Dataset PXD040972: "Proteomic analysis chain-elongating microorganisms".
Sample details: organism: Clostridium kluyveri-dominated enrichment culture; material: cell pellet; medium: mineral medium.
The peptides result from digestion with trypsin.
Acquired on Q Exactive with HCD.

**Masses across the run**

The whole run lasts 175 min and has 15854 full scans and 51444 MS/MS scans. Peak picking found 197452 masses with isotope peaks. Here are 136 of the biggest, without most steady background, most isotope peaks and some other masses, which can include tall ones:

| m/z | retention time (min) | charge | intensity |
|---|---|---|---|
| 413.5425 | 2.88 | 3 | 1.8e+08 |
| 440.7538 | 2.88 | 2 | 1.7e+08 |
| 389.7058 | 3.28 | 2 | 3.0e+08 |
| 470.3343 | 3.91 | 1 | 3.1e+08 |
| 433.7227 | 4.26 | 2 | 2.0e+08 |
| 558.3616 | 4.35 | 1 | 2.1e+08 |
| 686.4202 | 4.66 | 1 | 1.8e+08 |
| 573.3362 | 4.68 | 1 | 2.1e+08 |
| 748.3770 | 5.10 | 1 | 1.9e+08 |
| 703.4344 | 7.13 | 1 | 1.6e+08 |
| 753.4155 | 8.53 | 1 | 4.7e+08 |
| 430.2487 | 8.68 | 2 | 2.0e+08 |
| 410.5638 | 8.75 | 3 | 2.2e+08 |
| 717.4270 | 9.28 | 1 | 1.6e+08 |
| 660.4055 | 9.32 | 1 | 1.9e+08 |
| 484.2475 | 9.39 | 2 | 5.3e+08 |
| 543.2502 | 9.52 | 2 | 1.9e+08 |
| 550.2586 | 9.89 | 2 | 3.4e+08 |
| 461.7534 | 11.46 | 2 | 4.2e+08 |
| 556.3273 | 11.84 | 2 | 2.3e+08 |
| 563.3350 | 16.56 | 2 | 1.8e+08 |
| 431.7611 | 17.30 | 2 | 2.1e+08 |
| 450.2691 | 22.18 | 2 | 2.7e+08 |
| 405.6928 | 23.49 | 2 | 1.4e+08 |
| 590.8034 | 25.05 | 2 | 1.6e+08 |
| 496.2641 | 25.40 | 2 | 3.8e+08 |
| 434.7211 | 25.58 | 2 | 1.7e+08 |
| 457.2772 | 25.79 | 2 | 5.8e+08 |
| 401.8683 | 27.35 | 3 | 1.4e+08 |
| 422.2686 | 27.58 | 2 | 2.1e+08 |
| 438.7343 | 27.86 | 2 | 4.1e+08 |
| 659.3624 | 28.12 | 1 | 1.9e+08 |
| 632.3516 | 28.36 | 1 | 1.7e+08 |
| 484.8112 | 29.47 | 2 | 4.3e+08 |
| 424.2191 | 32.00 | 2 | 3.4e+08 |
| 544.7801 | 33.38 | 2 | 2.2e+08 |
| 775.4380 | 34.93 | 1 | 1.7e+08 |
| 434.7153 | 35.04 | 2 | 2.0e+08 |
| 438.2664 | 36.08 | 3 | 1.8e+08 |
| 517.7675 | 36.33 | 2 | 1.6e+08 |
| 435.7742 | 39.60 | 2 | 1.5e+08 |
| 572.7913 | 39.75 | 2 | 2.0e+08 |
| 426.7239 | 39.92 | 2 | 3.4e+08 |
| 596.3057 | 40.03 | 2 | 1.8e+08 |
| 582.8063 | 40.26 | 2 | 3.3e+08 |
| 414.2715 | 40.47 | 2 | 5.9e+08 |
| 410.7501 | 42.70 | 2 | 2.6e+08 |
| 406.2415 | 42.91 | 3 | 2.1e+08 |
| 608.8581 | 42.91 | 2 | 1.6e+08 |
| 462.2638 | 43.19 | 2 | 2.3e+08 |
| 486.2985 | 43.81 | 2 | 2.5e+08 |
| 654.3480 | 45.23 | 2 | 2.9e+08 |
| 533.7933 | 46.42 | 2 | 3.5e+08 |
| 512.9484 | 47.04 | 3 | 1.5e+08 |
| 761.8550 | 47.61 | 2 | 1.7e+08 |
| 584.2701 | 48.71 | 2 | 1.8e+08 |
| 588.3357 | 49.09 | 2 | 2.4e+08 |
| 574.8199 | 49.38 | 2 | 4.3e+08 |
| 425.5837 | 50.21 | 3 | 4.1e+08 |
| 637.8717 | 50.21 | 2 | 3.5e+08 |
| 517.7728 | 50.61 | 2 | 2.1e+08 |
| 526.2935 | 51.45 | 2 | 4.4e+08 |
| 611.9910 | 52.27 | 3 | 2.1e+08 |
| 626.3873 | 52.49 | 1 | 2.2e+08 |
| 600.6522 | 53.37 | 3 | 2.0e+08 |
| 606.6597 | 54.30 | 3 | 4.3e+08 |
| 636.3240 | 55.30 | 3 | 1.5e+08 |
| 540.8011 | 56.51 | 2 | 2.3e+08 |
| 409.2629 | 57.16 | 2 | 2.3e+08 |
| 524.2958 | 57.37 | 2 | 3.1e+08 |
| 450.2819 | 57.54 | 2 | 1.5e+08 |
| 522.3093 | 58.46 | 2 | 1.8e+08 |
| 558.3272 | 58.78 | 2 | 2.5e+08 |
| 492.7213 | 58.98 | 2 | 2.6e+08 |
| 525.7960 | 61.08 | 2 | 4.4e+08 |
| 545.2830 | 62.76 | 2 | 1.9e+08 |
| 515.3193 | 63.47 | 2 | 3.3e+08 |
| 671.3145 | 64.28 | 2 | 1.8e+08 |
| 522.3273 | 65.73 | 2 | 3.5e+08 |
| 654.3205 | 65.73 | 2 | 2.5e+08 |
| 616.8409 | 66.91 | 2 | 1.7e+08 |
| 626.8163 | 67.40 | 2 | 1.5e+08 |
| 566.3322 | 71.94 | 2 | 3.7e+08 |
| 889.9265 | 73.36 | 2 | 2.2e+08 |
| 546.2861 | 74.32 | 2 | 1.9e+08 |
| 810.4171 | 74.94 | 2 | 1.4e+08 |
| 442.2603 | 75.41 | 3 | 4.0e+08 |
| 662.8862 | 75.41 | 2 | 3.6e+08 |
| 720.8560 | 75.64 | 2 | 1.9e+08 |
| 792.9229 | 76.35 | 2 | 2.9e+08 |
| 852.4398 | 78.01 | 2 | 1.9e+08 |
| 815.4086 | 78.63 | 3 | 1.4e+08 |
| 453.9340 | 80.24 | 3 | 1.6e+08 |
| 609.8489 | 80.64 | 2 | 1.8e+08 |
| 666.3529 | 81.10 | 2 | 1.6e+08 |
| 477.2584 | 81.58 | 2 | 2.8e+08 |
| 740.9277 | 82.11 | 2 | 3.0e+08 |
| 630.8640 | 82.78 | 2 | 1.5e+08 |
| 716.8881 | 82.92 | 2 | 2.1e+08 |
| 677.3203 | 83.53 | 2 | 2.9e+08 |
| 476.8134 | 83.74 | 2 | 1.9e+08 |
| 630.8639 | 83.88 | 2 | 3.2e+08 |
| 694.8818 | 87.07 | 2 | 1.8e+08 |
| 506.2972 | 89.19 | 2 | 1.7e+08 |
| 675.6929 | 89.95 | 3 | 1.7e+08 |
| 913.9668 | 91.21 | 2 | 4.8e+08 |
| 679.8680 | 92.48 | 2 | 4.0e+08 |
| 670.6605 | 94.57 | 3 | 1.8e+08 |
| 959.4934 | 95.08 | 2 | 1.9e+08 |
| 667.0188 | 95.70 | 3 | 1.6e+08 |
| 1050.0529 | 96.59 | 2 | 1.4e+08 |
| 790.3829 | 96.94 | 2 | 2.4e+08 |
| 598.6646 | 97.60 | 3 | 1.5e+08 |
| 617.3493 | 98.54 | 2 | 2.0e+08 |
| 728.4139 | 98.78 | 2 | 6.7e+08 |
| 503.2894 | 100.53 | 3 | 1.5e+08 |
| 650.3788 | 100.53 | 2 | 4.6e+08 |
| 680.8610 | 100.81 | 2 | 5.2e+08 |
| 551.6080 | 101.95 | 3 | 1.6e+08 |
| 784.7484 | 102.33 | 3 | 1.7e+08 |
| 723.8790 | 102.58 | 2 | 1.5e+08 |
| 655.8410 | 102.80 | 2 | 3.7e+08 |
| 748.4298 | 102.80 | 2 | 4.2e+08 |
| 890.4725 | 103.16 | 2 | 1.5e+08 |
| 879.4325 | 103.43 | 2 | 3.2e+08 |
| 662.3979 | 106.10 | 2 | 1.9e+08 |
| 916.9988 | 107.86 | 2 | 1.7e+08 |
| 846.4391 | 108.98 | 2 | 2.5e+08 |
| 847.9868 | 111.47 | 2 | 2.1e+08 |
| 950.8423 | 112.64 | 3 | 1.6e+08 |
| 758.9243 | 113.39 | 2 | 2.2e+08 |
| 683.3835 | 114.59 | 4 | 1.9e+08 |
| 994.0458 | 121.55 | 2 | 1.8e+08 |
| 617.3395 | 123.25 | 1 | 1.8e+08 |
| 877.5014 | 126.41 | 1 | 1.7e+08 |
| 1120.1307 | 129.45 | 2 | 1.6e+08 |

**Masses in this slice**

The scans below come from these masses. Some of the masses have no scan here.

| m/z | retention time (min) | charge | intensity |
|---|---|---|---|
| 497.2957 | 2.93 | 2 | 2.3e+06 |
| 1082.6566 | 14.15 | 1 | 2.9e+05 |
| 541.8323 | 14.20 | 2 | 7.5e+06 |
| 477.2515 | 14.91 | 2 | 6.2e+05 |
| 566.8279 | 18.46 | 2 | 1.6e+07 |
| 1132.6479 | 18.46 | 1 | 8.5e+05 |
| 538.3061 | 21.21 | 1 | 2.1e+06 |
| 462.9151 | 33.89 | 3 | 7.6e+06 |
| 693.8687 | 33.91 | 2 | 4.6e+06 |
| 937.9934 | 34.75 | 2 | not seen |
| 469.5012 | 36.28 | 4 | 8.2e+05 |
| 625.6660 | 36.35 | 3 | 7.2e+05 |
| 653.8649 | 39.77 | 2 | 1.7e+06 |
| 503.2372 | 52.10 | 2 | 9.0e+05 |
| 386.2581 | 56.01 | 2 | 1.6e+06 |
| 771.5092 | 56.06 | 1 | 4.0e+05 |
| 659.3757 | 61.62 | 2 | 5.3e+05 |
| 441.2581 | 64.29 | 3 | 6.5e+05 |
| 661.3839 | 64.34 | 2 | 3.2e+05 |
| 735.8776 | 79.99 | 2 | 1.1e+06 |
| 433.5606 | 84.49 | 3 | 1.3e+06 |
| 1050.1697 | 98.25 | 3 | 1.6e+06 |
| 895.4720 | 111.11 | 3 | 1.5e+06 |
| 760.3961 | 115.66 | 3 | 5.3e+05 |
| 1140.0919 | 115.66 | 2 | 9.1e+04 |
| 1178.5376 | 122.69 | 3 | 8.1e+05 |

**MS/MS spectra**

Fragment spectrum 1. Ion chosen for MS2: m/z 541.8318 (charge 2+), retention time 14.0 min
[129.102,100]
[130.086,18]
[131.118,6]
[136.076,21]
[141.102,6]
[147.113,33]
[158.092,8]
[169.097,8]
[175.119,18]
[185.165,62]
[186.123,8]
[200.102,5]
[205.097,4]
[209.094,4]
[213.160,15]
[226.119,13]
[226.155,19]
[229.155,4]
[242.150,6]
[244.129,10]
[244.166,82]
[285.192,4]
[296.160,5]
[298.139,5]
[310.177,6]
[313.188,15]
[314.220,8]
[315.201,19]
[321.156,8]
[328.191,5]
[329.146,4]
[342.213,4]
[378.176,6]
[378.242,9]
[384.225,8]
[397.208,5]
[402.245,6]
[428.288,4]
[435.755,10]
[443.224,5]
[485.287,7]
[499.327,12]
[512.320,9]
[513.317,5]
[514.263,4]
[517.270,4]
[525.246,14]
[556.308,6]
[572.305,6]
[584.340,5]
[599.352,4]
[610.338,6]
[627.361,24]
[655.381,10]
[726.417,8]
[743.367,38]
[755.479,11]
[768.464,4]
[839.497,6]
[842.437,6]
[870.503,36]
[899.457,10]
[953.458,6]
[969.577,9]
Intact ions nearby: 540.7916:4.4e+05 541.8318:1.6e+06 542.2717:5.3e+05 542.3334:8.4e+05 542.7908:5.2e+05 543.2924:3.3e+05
Proposed peptide: IVDKQALAPK, probability 99%
Interpreted peaks: {"147.113": "y1", "244.166": "y2", "315.201": "y3", "428.288": "y4", "499.327": "y5", "755.479": "y7", "378.242": "y7(2+)", "870.503": "y8", "435.755": "y8(2+)", "969.577": "y9", "485.287": "y9(2+)", "213.160": "b2", "328.191": "b3", "584.340": "b5", "655.381": "b6", "768.464": "b7", "839.497": "b8", "129.102": "y1-H2O", "130.086": "y1-NH3", "226.155": "y2-H2O", "310.177": "b3-H2O", "185.165": "a2", "141.102": "internal AP-CO", "169.097": "internal AP", "200.102": "internal QA", "244.129": "internal DK", "313.188": "internal QAL", "384.225": "internal QALA", "443.224": "internal DKQA"}

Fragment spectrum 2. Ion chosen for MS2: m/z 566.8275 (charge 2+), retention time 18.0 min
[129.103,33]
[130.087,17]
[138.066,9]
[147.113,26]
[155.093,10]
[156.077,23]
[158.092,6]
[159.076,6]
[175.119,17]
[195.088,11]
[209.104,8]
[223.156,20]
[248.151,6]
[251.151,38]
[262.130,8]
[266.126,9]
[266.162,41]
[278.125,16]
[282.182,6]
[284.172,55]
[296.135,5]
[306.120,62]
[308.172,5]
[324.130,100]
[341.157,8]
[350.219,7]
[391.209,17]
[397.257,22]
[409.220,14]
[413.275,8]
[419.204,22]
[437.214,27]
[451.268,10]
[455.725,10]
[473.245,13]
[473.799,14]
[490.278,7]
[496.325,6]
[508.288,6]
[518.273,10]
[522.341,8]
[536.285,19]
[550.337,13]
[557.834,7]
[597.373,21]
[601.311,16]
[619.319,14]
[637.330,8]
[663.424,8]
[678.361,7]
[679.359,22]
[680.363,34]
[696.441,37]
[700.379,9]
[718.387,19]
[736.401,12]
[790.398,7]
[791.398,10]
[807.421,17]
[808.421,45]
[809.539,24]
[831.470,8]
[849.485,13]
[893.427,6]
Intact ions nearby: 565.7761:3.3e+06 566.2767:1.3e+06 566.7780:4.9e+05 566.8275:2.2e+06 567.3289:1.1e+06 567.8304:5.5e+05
Proposed peptide: EGHLVTVLHK, probability 99%
Interpreted peaks: {"147.113": "y1", "284.172": "y2", "397.257": "y3", "496.325": "y4", "597.373": "y5", "696.441": "y6", "473.799": "y8(2+)", "324.130": "b3", "437.214": "b4", "536.285": "b5", "637.330": "b6", "736.401": "b7", "849.485": "b8", "129.103": "y1-H2O", "130.087": "y1-NH3", "266.162": "y2-H2O", "306.120": "b3-H2O", "419.204": "b4-H2O", "518.273": "b5-H2O", "619.319": "b6-H2O", "718.387": "b7-H2O", "831.470": "b8-H2O", "159.076": "a2", "296.135": "a3", "409.220": "a4", "508.288": "a5", "195.088": "internal GH", "223.156": "internal HL-CO", "251.151": "internal HL", "308.172": "internal GHL", "350.219": "internal HLV", "413.275": "internal LVTV", "451.268": "internal HLVT"}

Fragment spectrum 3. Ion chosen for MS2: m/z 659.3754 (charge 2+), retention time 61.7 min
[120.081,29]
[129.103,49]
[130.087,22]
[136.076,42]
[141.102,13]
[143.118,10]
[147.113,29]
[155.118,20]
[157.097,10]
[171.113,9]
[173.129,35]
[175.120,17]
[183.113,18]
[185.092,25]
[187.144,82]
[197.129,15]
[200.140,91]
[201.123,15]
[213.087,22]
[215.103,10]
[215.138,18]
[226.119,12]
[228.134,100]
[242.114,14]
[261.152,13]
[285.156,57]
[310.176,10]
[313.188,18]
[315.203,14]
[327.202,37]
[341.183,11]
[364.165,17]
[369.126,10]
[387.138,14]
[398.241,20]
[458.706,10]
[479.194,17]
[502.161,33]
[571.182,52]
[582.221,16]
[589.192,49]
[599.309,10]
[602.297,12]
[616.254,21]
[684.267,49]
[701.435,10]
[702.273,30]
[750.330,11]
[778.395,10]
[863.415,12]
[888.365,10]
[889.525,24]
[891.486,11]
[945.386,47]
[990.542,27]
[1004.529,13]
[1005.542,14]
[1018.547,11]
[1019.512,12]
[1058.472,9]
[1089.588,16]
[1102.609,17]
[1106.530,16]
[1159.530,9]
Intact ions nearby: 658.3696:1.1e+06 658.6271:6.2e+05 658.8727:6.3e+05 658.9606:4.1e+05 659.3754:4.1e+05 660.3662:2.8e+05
Proposed peptide: NLVVIDSTTINK picked at isotope +1, probability 99%
Interpreted peaks: {"147.113": "y1", "261.152": "y2", "778.395": "y7", "891.486": "y8", "990.542": "y9", "228.134": "b2", "327.202": "b3", "129.103": "y1-H2O", "130.087": "y1-NH3", "310.176": "b3-NH3", "200.140": "a2"}

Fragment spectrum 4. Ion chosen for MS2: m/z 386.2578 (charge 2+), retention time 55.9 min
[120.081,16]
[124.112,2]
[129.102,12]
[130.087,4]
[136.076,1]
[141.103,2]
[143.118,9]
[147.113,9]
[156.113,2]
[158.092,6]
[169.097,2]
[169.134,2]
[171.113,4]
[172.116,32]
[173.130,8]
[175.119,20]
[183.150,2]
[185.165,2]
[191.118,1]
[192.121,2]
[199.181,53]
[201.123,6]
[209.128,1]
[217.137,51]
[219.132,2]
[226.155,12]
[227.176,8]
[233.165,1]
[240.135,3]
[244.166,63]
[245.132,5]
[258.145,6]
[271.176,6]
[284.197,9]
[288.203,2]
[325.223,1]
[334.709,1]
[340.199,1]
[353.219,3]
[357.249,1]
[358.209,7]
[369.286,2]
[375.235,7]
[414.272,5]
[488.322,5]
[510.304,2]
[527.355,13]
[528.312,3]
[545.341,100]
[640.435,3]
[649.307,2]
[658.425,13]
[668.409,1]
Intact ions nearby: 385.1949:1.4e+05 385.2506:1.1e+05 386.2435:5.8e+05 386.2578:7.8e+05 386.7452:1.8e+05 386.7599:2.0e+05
Proposed peptide: LIGISIR, probability 99%
Interpreted peaks: {"175.119": "y1", "288.203": "y2", "375.235": "y3", "488.322": "y4", "545.341": "y5", "658.425": "y6", "227.176": "b2", "284.197": "b3", "158.092": "y1-NH3", "271.176": "y2-NH3", "358.209": "y3-NH3", "528.312": "y5-NH3", "199.181": "a2", "143.118": "internal IG-CO", "171.113": "internal IG", "173.130": "internal IS-CO", "201.123": "internal IS", "240.135": "internal GIS-H2O", "258.145": "internal GIS"}

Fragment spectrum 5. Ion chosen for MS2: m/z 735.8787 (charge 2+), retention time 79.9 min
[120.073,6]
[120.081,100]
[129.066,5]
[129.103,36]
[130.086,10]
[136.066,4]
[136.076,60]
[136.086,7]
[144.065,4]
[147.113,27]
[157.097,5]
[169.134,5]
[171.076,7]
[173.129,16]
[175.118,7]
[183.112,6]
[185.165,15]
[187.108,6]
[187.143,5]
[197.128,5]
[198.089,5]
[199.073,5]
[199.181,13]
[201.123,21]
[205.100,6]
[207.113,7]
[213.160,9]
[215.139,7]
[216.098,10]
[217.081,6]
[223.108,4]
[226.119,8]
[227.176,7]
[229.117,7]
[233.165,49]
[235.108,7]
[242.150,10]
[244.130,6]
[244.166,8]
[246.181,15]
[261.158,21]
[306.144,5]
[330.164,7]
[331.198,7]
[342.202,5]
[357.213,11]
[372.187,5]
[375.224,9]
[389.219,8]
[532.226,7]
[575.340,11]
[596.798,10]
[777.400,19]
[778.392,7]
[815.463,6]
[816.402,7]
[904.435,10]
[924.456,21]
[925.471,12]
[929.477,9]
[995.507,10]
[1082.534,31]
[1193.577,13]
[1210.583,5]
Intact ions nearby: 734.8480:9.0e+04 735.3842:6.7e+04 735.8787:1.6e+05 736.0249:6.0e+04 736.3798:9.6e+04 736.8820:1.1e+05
Proposed peptide: FLQSAFSDTVEVK, probability 99%
Interpreted peaks: {"147.113": "y1", "246.181": "y2", "375.224": "y3", "575.340": "y5", "777.400": "y7", "924.456": "y8", "995.507": "y9", "1082.534": "y10", "1210.583": "y11", "261.158": "b2", "389.219": "b3", "129.103": "y1-H2O", "130.086": "y1-NH3", "357.213": "y3-H2O", "1193.577": "y11-NH3", "596.798": "y11-H2O(2+)", "372.187": "b3-NH3", "233.165": "a2", "173.129": "internal TV-CO", "183.112": "internal TV-H2O", "198.089": "internal QS-H2O", "199.073": "internal DT-H2O", "201.123": "internal TV", "207.113": "internal FS-CO", "216.098": "internal QS", "217.081": "internal DT", "229.117": "internal VE", "235.108": "internal FS", "242.150": "internal LQ", "306.144": "internal SAF", "330.164": "internal TVE", "120.081": "imm(F)"}

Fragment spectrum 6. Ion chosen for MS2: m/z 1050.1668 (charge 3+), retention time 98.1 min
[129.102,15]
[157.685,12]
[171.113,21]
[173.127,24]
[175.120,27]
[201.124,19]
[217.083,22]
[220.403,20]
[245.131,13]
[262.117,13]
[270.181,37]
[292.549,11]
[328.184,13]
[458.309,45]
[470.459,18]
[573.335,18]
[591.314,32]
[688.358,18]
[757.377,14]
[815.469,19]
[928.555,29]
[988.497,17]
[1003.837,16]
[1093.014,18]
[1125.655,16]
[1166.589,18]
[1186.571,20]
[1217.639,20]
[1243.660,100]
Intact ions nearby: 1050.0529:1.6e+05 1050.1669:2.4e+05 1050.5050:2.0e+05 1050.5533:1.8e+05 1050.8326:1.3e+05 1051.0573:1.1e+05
Proposed peptide: VTNTSALEFHIDTDEAN(+0.98)AC(+57.02)EIKNDALVR picked at isotope +1, probability 65% or VTN(+0.98)TSALEFHIDTDEANAC(+57.02)EIKNDALVR picked at isotope +1, probability 15% or VTNTSALEFHIDTDEANAC(+57.02)EIKN(+0.98)DALVR picked at isotope +1, probability 10%
Interpreted peaks, assuming the first: {"175.120": "y1", "458.309": "y4", "573.335": "y5", "815.469": "y7", "928.555": "y8", "1217.639": "y10", "1093.014": "y19(2+)", "201.124": "b2", "173.127": "a2"}

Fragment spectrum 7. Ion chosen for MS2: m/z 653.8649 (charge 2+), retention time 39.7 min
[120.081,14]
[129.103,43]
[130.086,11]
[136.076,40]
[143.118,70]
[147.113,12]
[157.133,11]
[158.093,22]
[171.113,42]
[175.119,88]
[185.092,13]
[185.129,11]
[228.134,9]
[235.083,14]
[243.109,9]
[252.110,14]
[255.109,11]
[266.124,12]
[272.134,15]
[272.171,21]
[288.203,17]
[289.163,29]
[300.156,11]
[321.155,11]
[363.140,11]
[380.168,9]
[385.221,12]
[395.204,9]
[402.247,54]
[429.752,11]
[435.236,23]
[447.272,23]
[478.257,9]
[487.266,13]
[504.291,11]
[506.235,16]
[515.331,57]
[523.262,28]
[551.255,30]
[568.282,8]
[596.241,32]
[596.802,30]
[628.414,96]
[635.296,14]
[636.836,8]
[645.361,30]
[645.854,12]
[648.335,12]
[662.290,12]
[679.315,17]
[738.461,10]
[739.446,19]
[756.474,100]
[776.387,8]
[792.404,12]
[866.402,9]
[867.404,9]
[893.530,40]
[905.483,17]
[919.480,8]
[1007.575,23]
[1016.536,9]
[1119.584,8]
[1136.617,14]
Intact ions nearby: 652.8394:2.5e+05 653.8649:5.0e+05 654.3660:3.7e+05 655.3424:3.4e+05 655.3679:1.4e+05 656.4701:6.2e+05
Proposed peptide: GLENHQLIINR, probability 99%
Interpreted peaks: {"175.119": "y1", "289.163": "y2", "402.247": "y3", "515.331": "y4", "628.414": "y5", "756.474": "y6", "893.530": "y7", "447.272": "y7(2+)", "1007.575": "y8", "504.291": "y8(2+)", "1136.617": "y9", "171.113": "b2", "300.156": "b3", "551.255": "b5", "679.315": "b6", "792.404": "b7", "905.483": "b8", "158.093": "y1-NH3", "272.134": "y2-NH3", "385.221": "y3-NH3", "739.446": "y6-NH3", "1119.584": "y9-NH3", "662.290": "b6-NH3", "143.118": "a2", "523.262": "a5", "228.134": "internal IN", "252.110": "internal NH", "266.124": "internal HQ", "380.168": "internal NHQ"}

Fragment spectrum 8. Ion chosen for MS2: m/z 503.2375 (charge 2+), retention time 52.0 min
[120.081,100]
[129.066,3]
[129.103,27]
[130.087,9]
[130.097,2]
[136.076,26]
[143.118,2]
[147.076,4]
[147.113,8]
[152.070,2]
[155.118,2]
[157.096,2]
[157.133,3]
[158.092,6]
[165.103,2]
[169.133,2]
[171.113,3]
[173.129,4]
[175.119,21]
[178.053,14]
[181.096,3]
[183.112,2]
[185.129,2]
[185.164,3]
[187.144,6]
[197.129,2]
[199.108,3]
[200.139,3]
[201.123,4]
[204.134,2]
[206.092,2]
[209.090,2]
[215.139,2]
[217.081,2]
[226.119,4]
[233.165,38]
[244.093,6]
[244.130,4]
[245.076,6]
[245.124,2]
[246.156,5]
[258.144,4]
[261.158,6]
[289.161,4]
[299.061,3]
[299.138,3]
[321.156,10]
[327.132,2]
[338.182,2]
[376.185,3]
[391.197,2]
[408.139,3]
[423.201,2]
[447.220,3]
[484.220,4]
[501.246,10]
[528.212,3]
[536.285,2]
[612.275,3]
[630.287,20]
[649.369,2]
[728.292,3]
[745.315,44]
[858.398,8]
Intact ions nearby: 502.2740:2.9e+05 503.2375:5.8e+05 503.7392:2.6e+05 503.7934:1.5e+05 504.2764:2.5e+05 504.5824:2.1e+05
Proposed peptide: FIDEYYR, probability 99%
Interpreted peaks: {"175.119": "y1", "338.182": "y2", "501.246": "y3", "630.287": "y4", "745.315": "y5", "858.398": "y6", "261.158": "b2", "376.185": "b3", "158.092": "y1-NH3", "321.156": "y2-NH3", "484.220": "y3-NH3", "612.275": "y4-H2O", "728.292": "y5-NH3", "233.165": "a2", "217.081": "internal DE-CO", "245.076": "internal DE", "299.138": "internal YY-CO", "327.132": "internal YY", "408.139": "internal DEY", "120.081": "imm(F)", "136.076": "imm(Y)"}

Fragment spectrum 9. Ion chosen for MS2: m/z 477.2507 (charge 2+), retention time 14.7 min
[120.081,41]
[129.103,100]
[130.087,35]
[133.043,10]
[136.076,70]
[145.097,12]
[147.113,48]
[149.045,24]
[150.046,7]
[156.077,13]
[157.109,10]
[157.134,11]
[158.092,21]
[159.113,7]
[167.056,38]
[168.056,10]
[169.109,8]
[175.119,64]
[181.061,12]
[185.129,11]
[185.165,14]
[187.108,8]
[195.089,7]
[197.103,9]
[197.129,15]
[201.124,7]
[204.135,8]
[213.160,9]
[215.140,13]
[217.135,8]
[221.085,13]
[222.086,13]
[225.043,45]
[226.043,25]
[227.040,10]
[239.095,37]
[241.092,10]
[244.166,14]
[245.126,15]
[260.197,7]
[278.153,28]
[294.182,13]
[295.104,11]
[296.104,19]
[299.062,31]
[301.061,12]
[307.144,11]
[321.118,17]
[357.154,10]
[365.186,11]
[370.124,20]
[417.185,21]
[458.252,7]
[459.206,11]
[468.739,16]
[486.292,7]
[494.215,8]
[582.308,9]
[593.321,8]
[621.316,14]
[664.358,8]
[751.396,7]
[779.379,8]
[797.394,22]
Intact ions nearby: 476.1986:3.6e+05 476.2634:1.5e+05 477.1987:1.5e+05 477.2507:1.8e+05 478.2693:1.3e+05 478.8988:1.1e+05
Proposed peptide: RGPFYASR, probability 70%
Interpreted peaks: {"175.119": "y1", "797.394": "y7", "458.252": "b4", "621.316": "b5", "779.379": "b7", "157.109": "y1-H2O", "158.092": "y1-NH3", "245.126": "y2-NH3", "197.103": "b2-NH3", "593.321": "a5", "468.739": "precursor-NH3(2+)", "120.081": "imm(F)", "136.076": "imm(Y)"}

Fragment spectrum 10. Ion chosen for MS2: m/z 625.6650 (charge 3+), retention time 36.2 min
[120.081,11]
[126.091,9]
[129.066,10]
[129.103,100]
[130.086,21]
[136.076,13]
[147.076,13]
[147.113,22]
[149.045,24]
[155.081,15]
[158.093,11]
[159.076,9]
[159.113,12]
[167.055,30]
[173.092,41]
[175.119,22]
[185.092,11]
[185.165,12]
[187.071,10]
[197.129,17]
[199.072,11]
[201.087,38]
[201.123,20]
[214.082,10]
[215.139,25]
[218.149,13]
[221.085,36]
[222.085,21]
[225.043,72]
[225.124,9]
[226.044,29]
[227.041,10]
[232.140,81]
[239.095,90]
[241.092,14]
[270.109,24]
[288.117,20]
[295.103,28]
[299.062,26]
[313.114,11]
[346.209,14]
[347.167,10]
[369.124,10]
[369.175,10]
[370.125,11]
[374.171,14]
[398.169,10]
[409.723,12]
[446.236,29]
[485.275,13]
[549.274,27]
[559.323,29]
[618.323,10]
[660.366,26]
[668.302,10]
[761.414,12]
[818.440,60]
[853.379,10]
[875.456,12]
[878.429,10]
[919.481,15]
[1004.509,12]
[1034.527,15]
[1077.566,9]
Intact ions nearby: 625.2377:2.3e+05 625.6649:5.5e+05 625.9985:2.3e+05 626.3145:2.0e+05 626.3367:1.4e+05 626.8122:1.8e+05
Proposed peptide: AESVKIDKENTTIVN(+0.98)GR, probability 99%
Interpreted peaks: {"175.119": "y1", "232.140": "y2", "347.167": "y3", "446.236": "y4", "559.323": "y5", "660.366": "y6", "761.414": "y7", "875.456": "y8", "1004.509": "y9", "201.087": "b2", "288.117": "b3", "158.093": "y1-NH3", "270.109": "b3-H2O", "369.175": "b4-H2O", "549.274": "b10-NH3(2+)", "173.092": "a2"}

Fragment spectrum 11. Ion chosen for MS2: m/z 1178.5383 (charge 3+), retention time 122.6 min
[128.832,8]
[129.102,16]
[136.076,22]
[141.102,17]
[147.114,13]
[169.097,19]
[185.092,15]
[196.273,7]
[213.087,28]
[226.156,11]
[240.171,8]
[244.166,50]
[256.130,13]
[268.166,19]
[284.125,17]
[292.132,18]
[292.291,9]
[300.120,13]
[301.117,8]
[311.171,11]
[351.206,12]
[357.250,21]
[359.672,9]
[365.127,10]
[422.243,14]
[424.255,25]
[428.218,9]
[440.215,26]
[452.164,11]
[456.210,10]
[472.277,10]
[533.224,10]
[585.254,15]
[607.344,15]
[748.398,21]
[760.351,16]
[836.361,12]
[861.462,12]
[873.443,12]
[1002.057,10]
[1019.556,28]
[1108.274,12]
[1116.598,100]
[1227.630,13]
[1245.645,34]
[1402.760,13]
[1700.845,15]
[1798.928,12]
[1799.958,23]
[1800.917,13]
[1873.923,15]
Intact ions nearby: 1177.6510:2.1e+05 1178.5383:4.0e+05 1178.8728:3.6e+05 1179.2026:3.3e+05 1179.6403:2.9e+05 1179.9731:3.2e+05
Proposed peptide: YQC(+57.02)SVC(+57.02)GFIYDPAVGDPDSGVEPGTLFEDLPK picked at isotope +1, probability 90%
Interpreted peaks: {"147.114": "y1", "244.166": "y2", "357.250": "y3", "472.277": "y4", "748.398": "y6", "861.462": "y7", "1019.556": "y9", "1116.598": "y10", "1245.645": "y11", "1700.845": "y16", "292.132": "b2", "452.164": "b3", "129.102": "y1-H2O", "226.156": "y2-H2O", "1227.630": "y11-H2O", "141.102": "internal PA-CO", "169.097": "internal PA", "185.092": "internal DP-CO", "213.087": "internal DP", "256.130": "internal PGT", "268.166": "internal PAV", "284.125": "internal DPA", "300.120": "internal PDS", "365.127": "internal C(+57.02)GF", "440.215": "internal PAVGD", "456.210": "internal PDSGV", "585.254": "internal PDSGVE", "136.076": "imm(Y)"}

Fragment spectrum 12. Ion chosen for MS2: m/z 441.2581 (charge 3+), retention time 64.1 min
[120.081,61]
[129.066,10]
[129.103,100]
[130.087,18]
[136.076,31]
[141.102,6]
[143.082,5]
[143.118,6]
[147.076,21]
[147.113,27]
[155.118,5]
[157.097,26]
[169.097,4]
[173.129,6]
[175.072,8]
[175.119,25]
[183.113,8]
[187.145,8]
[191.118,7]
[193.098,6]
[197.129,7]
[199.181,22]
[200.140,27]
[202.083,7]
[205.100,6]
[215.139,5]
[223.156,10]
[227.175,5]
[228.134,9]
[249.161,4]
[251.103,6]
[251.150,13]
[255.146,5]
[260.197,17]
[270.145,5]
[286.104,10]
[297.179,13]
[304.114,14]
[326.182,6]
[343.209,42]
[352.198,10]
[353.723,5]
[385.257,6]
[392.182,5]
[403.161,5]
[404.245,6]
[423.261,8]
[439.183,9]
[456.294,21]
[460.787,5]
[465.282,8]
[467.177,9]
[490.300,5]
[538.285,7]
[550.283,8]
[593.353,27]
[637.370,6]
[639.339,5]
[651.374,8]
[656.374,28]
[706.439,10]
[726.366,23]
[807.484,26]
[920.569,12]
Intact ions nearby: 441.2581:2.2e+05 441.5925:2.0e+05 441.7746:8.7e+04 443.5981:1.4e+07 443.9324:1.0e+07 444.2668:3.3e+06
Proposed peptide: SSNIITLHIPAR, probability 99%
Interpreted peaks: {"175.119": "y1", "343.209": "y3", "456.294": "y4", "593.353": "y5", "297.179": "y5(2+)", "706.439": "y6", "353.723": "y6(2+)", "807.484": "y7", "404.245": "y7(2+)", "920.569": "y8", "460.787": "y8(2+)", "175.072": "b2", "326.182": "y3-NH3", "147.076": "a2", "352.198": "internal TLH", "465.282": "internal ITLH"}

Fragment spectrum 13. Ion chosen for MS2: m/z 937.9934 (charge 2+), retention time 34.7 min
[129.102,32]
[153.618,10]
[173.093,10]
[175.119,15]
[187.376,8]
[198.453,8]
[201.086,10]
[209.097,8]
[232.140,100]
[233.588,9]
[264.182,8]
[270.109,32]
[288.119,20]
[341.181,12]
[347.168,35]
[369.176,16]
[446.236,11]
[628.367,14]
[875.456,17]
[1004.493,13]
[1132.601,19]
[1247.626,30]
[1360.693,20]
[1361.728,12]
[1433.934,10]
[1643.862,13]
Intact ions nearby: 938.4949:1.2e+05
Same neutral mass as scan 10, at another charge. Shared peaks include that scan's b2, b3, y1, y2, y3, y4, y8 and y9.
Proposed peptide: AESVKIDKENTTIVN(+0.98)GR, probability 99%
Interpreted peaks: {"175.119": "y1", "232.140": "y2", "347.168": "y3", "446.236": "y4", "875.456": "y8", "1004.493": "y9", "1132.601": "y10", "1247.626": "y11", "1360.693": "y12", "201.086": "b2", "288.119": "b3", "628.367": "b6", "1643.862": "b15", "270.109": "b3-H2O", "369.176": "b4-H2O", "173.093": "a2"}

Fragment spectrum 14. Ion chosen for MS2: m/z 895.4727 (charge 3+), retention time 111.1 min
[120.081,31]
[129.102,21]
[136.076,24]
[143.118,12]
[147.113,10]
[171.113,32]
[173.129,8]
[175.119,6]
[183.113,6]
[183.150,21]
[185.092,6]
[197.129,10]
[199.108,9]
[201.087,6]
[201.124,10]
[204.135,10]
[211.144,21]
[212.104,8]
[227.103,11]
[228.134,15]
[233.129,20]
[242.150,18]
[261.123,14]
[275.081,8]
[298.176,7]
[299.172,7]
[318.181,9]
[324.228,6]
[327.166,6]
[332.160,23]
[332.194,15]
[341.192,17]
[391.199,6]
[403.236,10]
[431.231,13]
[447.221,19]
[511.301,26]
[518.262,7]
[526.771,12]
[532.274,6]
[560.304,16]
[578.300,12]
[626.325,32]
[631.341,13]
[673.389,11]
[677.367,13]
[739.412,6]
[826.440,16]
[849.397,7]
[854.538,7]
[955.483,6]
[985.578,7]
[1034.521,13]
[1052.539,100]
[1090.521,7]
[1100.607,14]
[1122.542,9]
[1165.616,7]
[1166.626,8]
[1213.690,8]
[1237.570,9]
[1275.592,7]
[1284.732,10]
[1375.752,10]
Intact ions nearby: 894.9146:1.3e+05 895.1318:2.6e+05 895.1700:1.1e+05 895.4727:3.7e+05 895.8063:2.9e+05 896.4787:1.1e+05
Proposed peptide: LSPYAVFVAEGSSPIIPESIN(+0.98)GIHGK picked at isotope +1, probability 90%
Interpreted peaks: {"147.113": "y1", "204.135": "y2", "341.192": "y3", "511.301": "y5", "626.325": "y6", "739.412": "y7", "826.440": "y8", "955.483": "y9", "1052.539": "y10", "526.771": "y10(2+)", "1165.616": "y11", "1375.752": "y13", "201.124": "b2", "298.176": "b3", "532.274": "b5", "631.341": "b6", "129.102": "y1-H2O", "1034.521": "y10-H2O", "518.262": "y10-NH3(2+)", "183.113": "b2-H2O", "173.129": "a2", "143.118": "internal AV-CO", "171.113": "internal AV", "183.150": "internal PI-CO", "185.092": "internal SP", "199.108": "internal PE-CO", "201.087": "internal AE", "211.144": "internal PI", "227.103": "internal PE", "233.129": "internal PY-CO", "261.123": "internal PY", "318.181": "internal AVF", "324.228": "internal PII", "332.160": "internal PYA", "431.231": "internal PYAV", "447.221": "internal FVAE", "578.300": "internal PYAVF", "677.367": "internal PYAVFV", "120.081": "imm(F)", "136.076": "imm(Y)", "1166.626": "y11 M+1"}

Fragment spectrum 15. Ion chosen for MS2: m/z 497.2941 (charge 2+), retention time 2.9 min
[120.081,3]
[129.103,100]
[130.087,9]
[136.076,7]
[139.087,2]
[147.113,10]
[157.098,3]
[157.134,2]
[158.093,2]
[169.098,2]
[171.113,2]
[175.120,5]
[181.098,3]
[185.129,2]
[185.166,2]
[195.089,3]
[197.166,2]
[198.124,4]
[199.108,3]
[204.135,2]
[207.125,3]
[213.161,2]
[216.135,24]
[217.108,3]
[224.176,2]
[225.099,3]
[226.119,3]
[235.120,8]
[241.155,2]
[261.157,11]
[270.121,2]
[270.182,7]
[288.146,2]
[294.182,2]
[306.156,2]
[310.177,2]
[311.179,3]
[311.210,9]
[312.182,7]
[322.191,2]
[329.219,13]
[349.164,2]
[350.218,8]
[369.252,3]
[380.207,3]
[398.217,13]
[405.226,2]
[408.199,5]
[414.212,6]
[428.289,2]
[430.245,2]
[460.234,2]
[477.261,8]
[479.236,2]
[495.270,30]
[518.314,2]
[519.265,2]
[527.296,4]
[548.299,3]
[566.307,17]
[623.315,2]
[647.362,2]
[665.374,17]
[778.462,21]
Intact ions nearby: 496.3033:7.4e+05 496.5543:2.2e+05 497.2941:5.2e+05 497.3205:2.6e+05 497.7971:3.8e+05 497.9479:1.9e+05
Proposed peptide: SKLVPAHGGK, probability 99%
Interpreted peaks: {"147.113": "y1", "204.135": "y2", "261.157": "y3", "398.217": "y4", "566.307": "y6", "665.374": "y7", "778.462": "y8", "216.135": "b2", "329.219": "b3", "428.289": "b4", "129.103": "y1-H2O", "130.087": "y1-NH3", "380.207": "y4-H2O", "198.124": "b2-H2O", "199.108": "b2-NH3", "311.210": "b3-H2O", "306.156": "internal PAH", "405.226": "internal VPAH"}

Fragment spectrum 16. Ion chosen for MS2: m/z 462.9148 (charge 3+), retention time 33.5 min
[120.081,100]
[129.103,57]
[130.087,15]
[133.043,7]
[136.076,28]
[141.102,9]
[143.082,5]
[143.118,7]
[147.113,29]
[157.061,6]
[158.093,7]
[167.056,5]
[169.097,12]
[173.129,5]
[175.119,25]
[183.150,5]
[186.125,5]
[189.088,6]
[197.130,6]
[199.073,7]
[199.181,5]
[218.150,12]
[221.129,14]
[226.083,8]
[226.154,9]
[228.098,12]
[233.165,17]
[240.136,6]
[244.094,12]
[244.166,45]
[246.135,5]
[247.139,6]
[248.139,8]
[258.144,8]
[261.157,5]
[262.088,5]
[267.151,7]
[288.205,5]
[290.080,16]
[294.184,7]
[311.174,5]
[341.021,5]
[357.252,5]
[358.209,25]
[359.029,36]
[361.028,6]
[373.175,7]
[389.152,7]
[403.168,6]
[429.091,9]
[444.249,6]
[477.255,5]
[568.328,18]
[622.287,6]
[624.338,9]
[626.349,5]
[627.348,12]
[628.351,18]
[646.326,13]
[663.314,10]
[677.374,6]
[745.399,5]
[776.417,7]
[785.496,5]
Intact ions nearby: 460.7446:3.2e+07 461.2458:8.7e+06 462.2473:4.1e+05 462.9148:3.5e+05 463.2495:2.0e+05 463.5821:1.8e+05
Proposed peptide: VKDTPTVC(+57.02)EIPK, probability 99%
Interpreted peaks: {"147.113": "y1", "244.166": "y2", "357.252": "y3", "646.326": "y5", "745.399": "y6", "444.249": "b4", "129.103": "y1-H2O", "130.087": "y1-NH3", "226.154": "y2-H2O", "624.338": "b6-H2O", "133.043": "imm(C(cam))"}

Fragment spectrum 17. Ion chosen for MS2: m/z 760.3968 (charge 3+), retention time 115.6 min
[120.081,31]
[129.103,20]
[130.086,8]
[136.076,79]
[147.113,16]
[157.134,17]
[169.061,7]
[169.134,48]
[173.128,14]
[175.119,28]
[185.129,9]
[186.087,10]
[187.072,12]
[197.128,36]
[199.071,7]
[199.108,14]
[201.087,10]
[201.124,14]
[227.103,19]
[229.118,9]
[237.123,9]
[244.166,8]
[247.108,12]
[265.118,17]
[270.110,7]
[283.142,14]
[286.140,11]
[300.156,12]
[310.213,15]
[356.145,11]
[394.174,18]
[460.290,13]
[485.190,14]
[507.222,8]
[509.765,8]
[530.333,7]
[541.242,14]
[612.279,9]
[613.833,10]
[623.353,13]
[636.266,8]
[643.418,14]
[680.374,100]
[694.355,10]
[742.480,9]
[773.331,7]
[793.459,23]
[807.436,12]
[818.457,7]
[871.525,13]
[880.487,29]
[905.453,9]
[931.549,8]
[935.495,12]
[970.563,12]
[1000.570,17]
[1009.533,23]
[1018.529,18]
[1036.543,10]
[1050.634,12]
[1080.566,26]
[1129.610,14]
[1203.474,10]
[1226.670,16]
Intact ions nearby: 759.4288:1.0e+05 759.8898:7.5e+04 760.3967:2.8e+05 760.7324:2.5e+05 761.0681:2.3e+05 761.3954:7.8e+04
Proposed peptide: IGDIGHTIQTYAESLGYSVVR, probability 99%
Interpreted peaks: {"175.119": "y1", "460.290": "y4", "623.353": "y5", "680.374": "y6", "793.459": "y7", "880.487": "y8", "1009.533": "y9", "1080.566": "y10", "286.140": "b3", "694.355": "b7", "807.436": "b8", "935.495": "b9", "1036.543": "b10", "1018.529": "b10-H2O", "509.765": "b10-H2O(2+)", "136.076": "imm(Y)"}

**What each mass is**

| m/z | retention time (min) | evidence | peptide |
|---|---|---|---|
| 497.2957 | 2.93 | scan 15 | SKLVPAHGGK |
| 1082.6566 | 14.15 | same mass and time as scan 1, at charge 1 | IVDKQALAPK |
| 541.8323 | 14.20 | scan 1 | IVDKQALAPK |
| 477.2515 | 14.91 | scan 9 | RGPFYASR (uncertain) |
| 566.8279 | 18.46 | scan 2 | EGHLVTVLHK |
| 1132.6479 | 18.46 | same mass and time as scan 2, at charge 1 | EGHLVTVLHK |
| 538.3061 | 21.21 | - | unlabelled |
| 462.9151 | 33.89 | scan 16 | VKDTPTVC(+57.02)EIPK |
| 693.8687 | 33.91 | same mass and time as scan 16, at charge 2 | VKDTPTVC(+57.02)EIPK |
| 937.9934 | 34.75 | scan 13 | AESVKIDKENTTIVN(+0.98)GR |
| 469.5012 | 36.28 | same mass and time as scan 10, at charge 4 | AESVKIDKENTTIVN(+0.98)GR |
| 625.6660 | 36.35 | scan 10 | AESVKIDKENTTIVN(+0.98)GR |
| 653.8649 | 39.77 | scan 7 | GLENHQLIINR |
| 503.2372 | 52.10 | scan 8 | FIDEYYR |
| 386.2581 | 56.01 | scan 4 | LIGISIR |
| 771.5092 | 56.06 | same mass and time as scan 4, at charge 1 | LIGISIR |
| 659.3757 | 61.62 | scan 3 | NLVVIDSTTINK picked at isotope +1 |
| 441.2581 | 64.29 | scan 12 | SSNIITLHIPAR |
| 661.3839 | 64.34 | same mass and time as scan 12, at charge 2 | SSNIITLHIPAR |
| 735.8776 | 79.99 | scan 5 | FLQSAFSDTVEVK |
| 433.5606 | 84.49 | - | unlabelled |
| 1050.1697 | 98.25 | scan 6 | VTNTSALEFHIDTDEAN(+0.98)AC(+57.02)EIKNDALVR picked at isotope +1 (uncertain) |
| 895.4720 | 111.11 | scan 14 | LSPYAVFVAEGSSPIIPESIN(+0.98)GIHGK picked at isotope +1 |
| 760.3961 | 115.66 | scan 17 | IGDIGHTIQTYAESLGYSVVR |
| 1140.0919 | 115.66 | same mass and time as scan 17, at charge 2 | IGDIGHTIQTYAESLGYSVVR |
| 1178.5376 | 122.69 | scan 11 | YQC(+57.02)SVC(+57.02)GFIYDPAVGDPDSGVEPGTLFEDLPK picked at isotope +1 |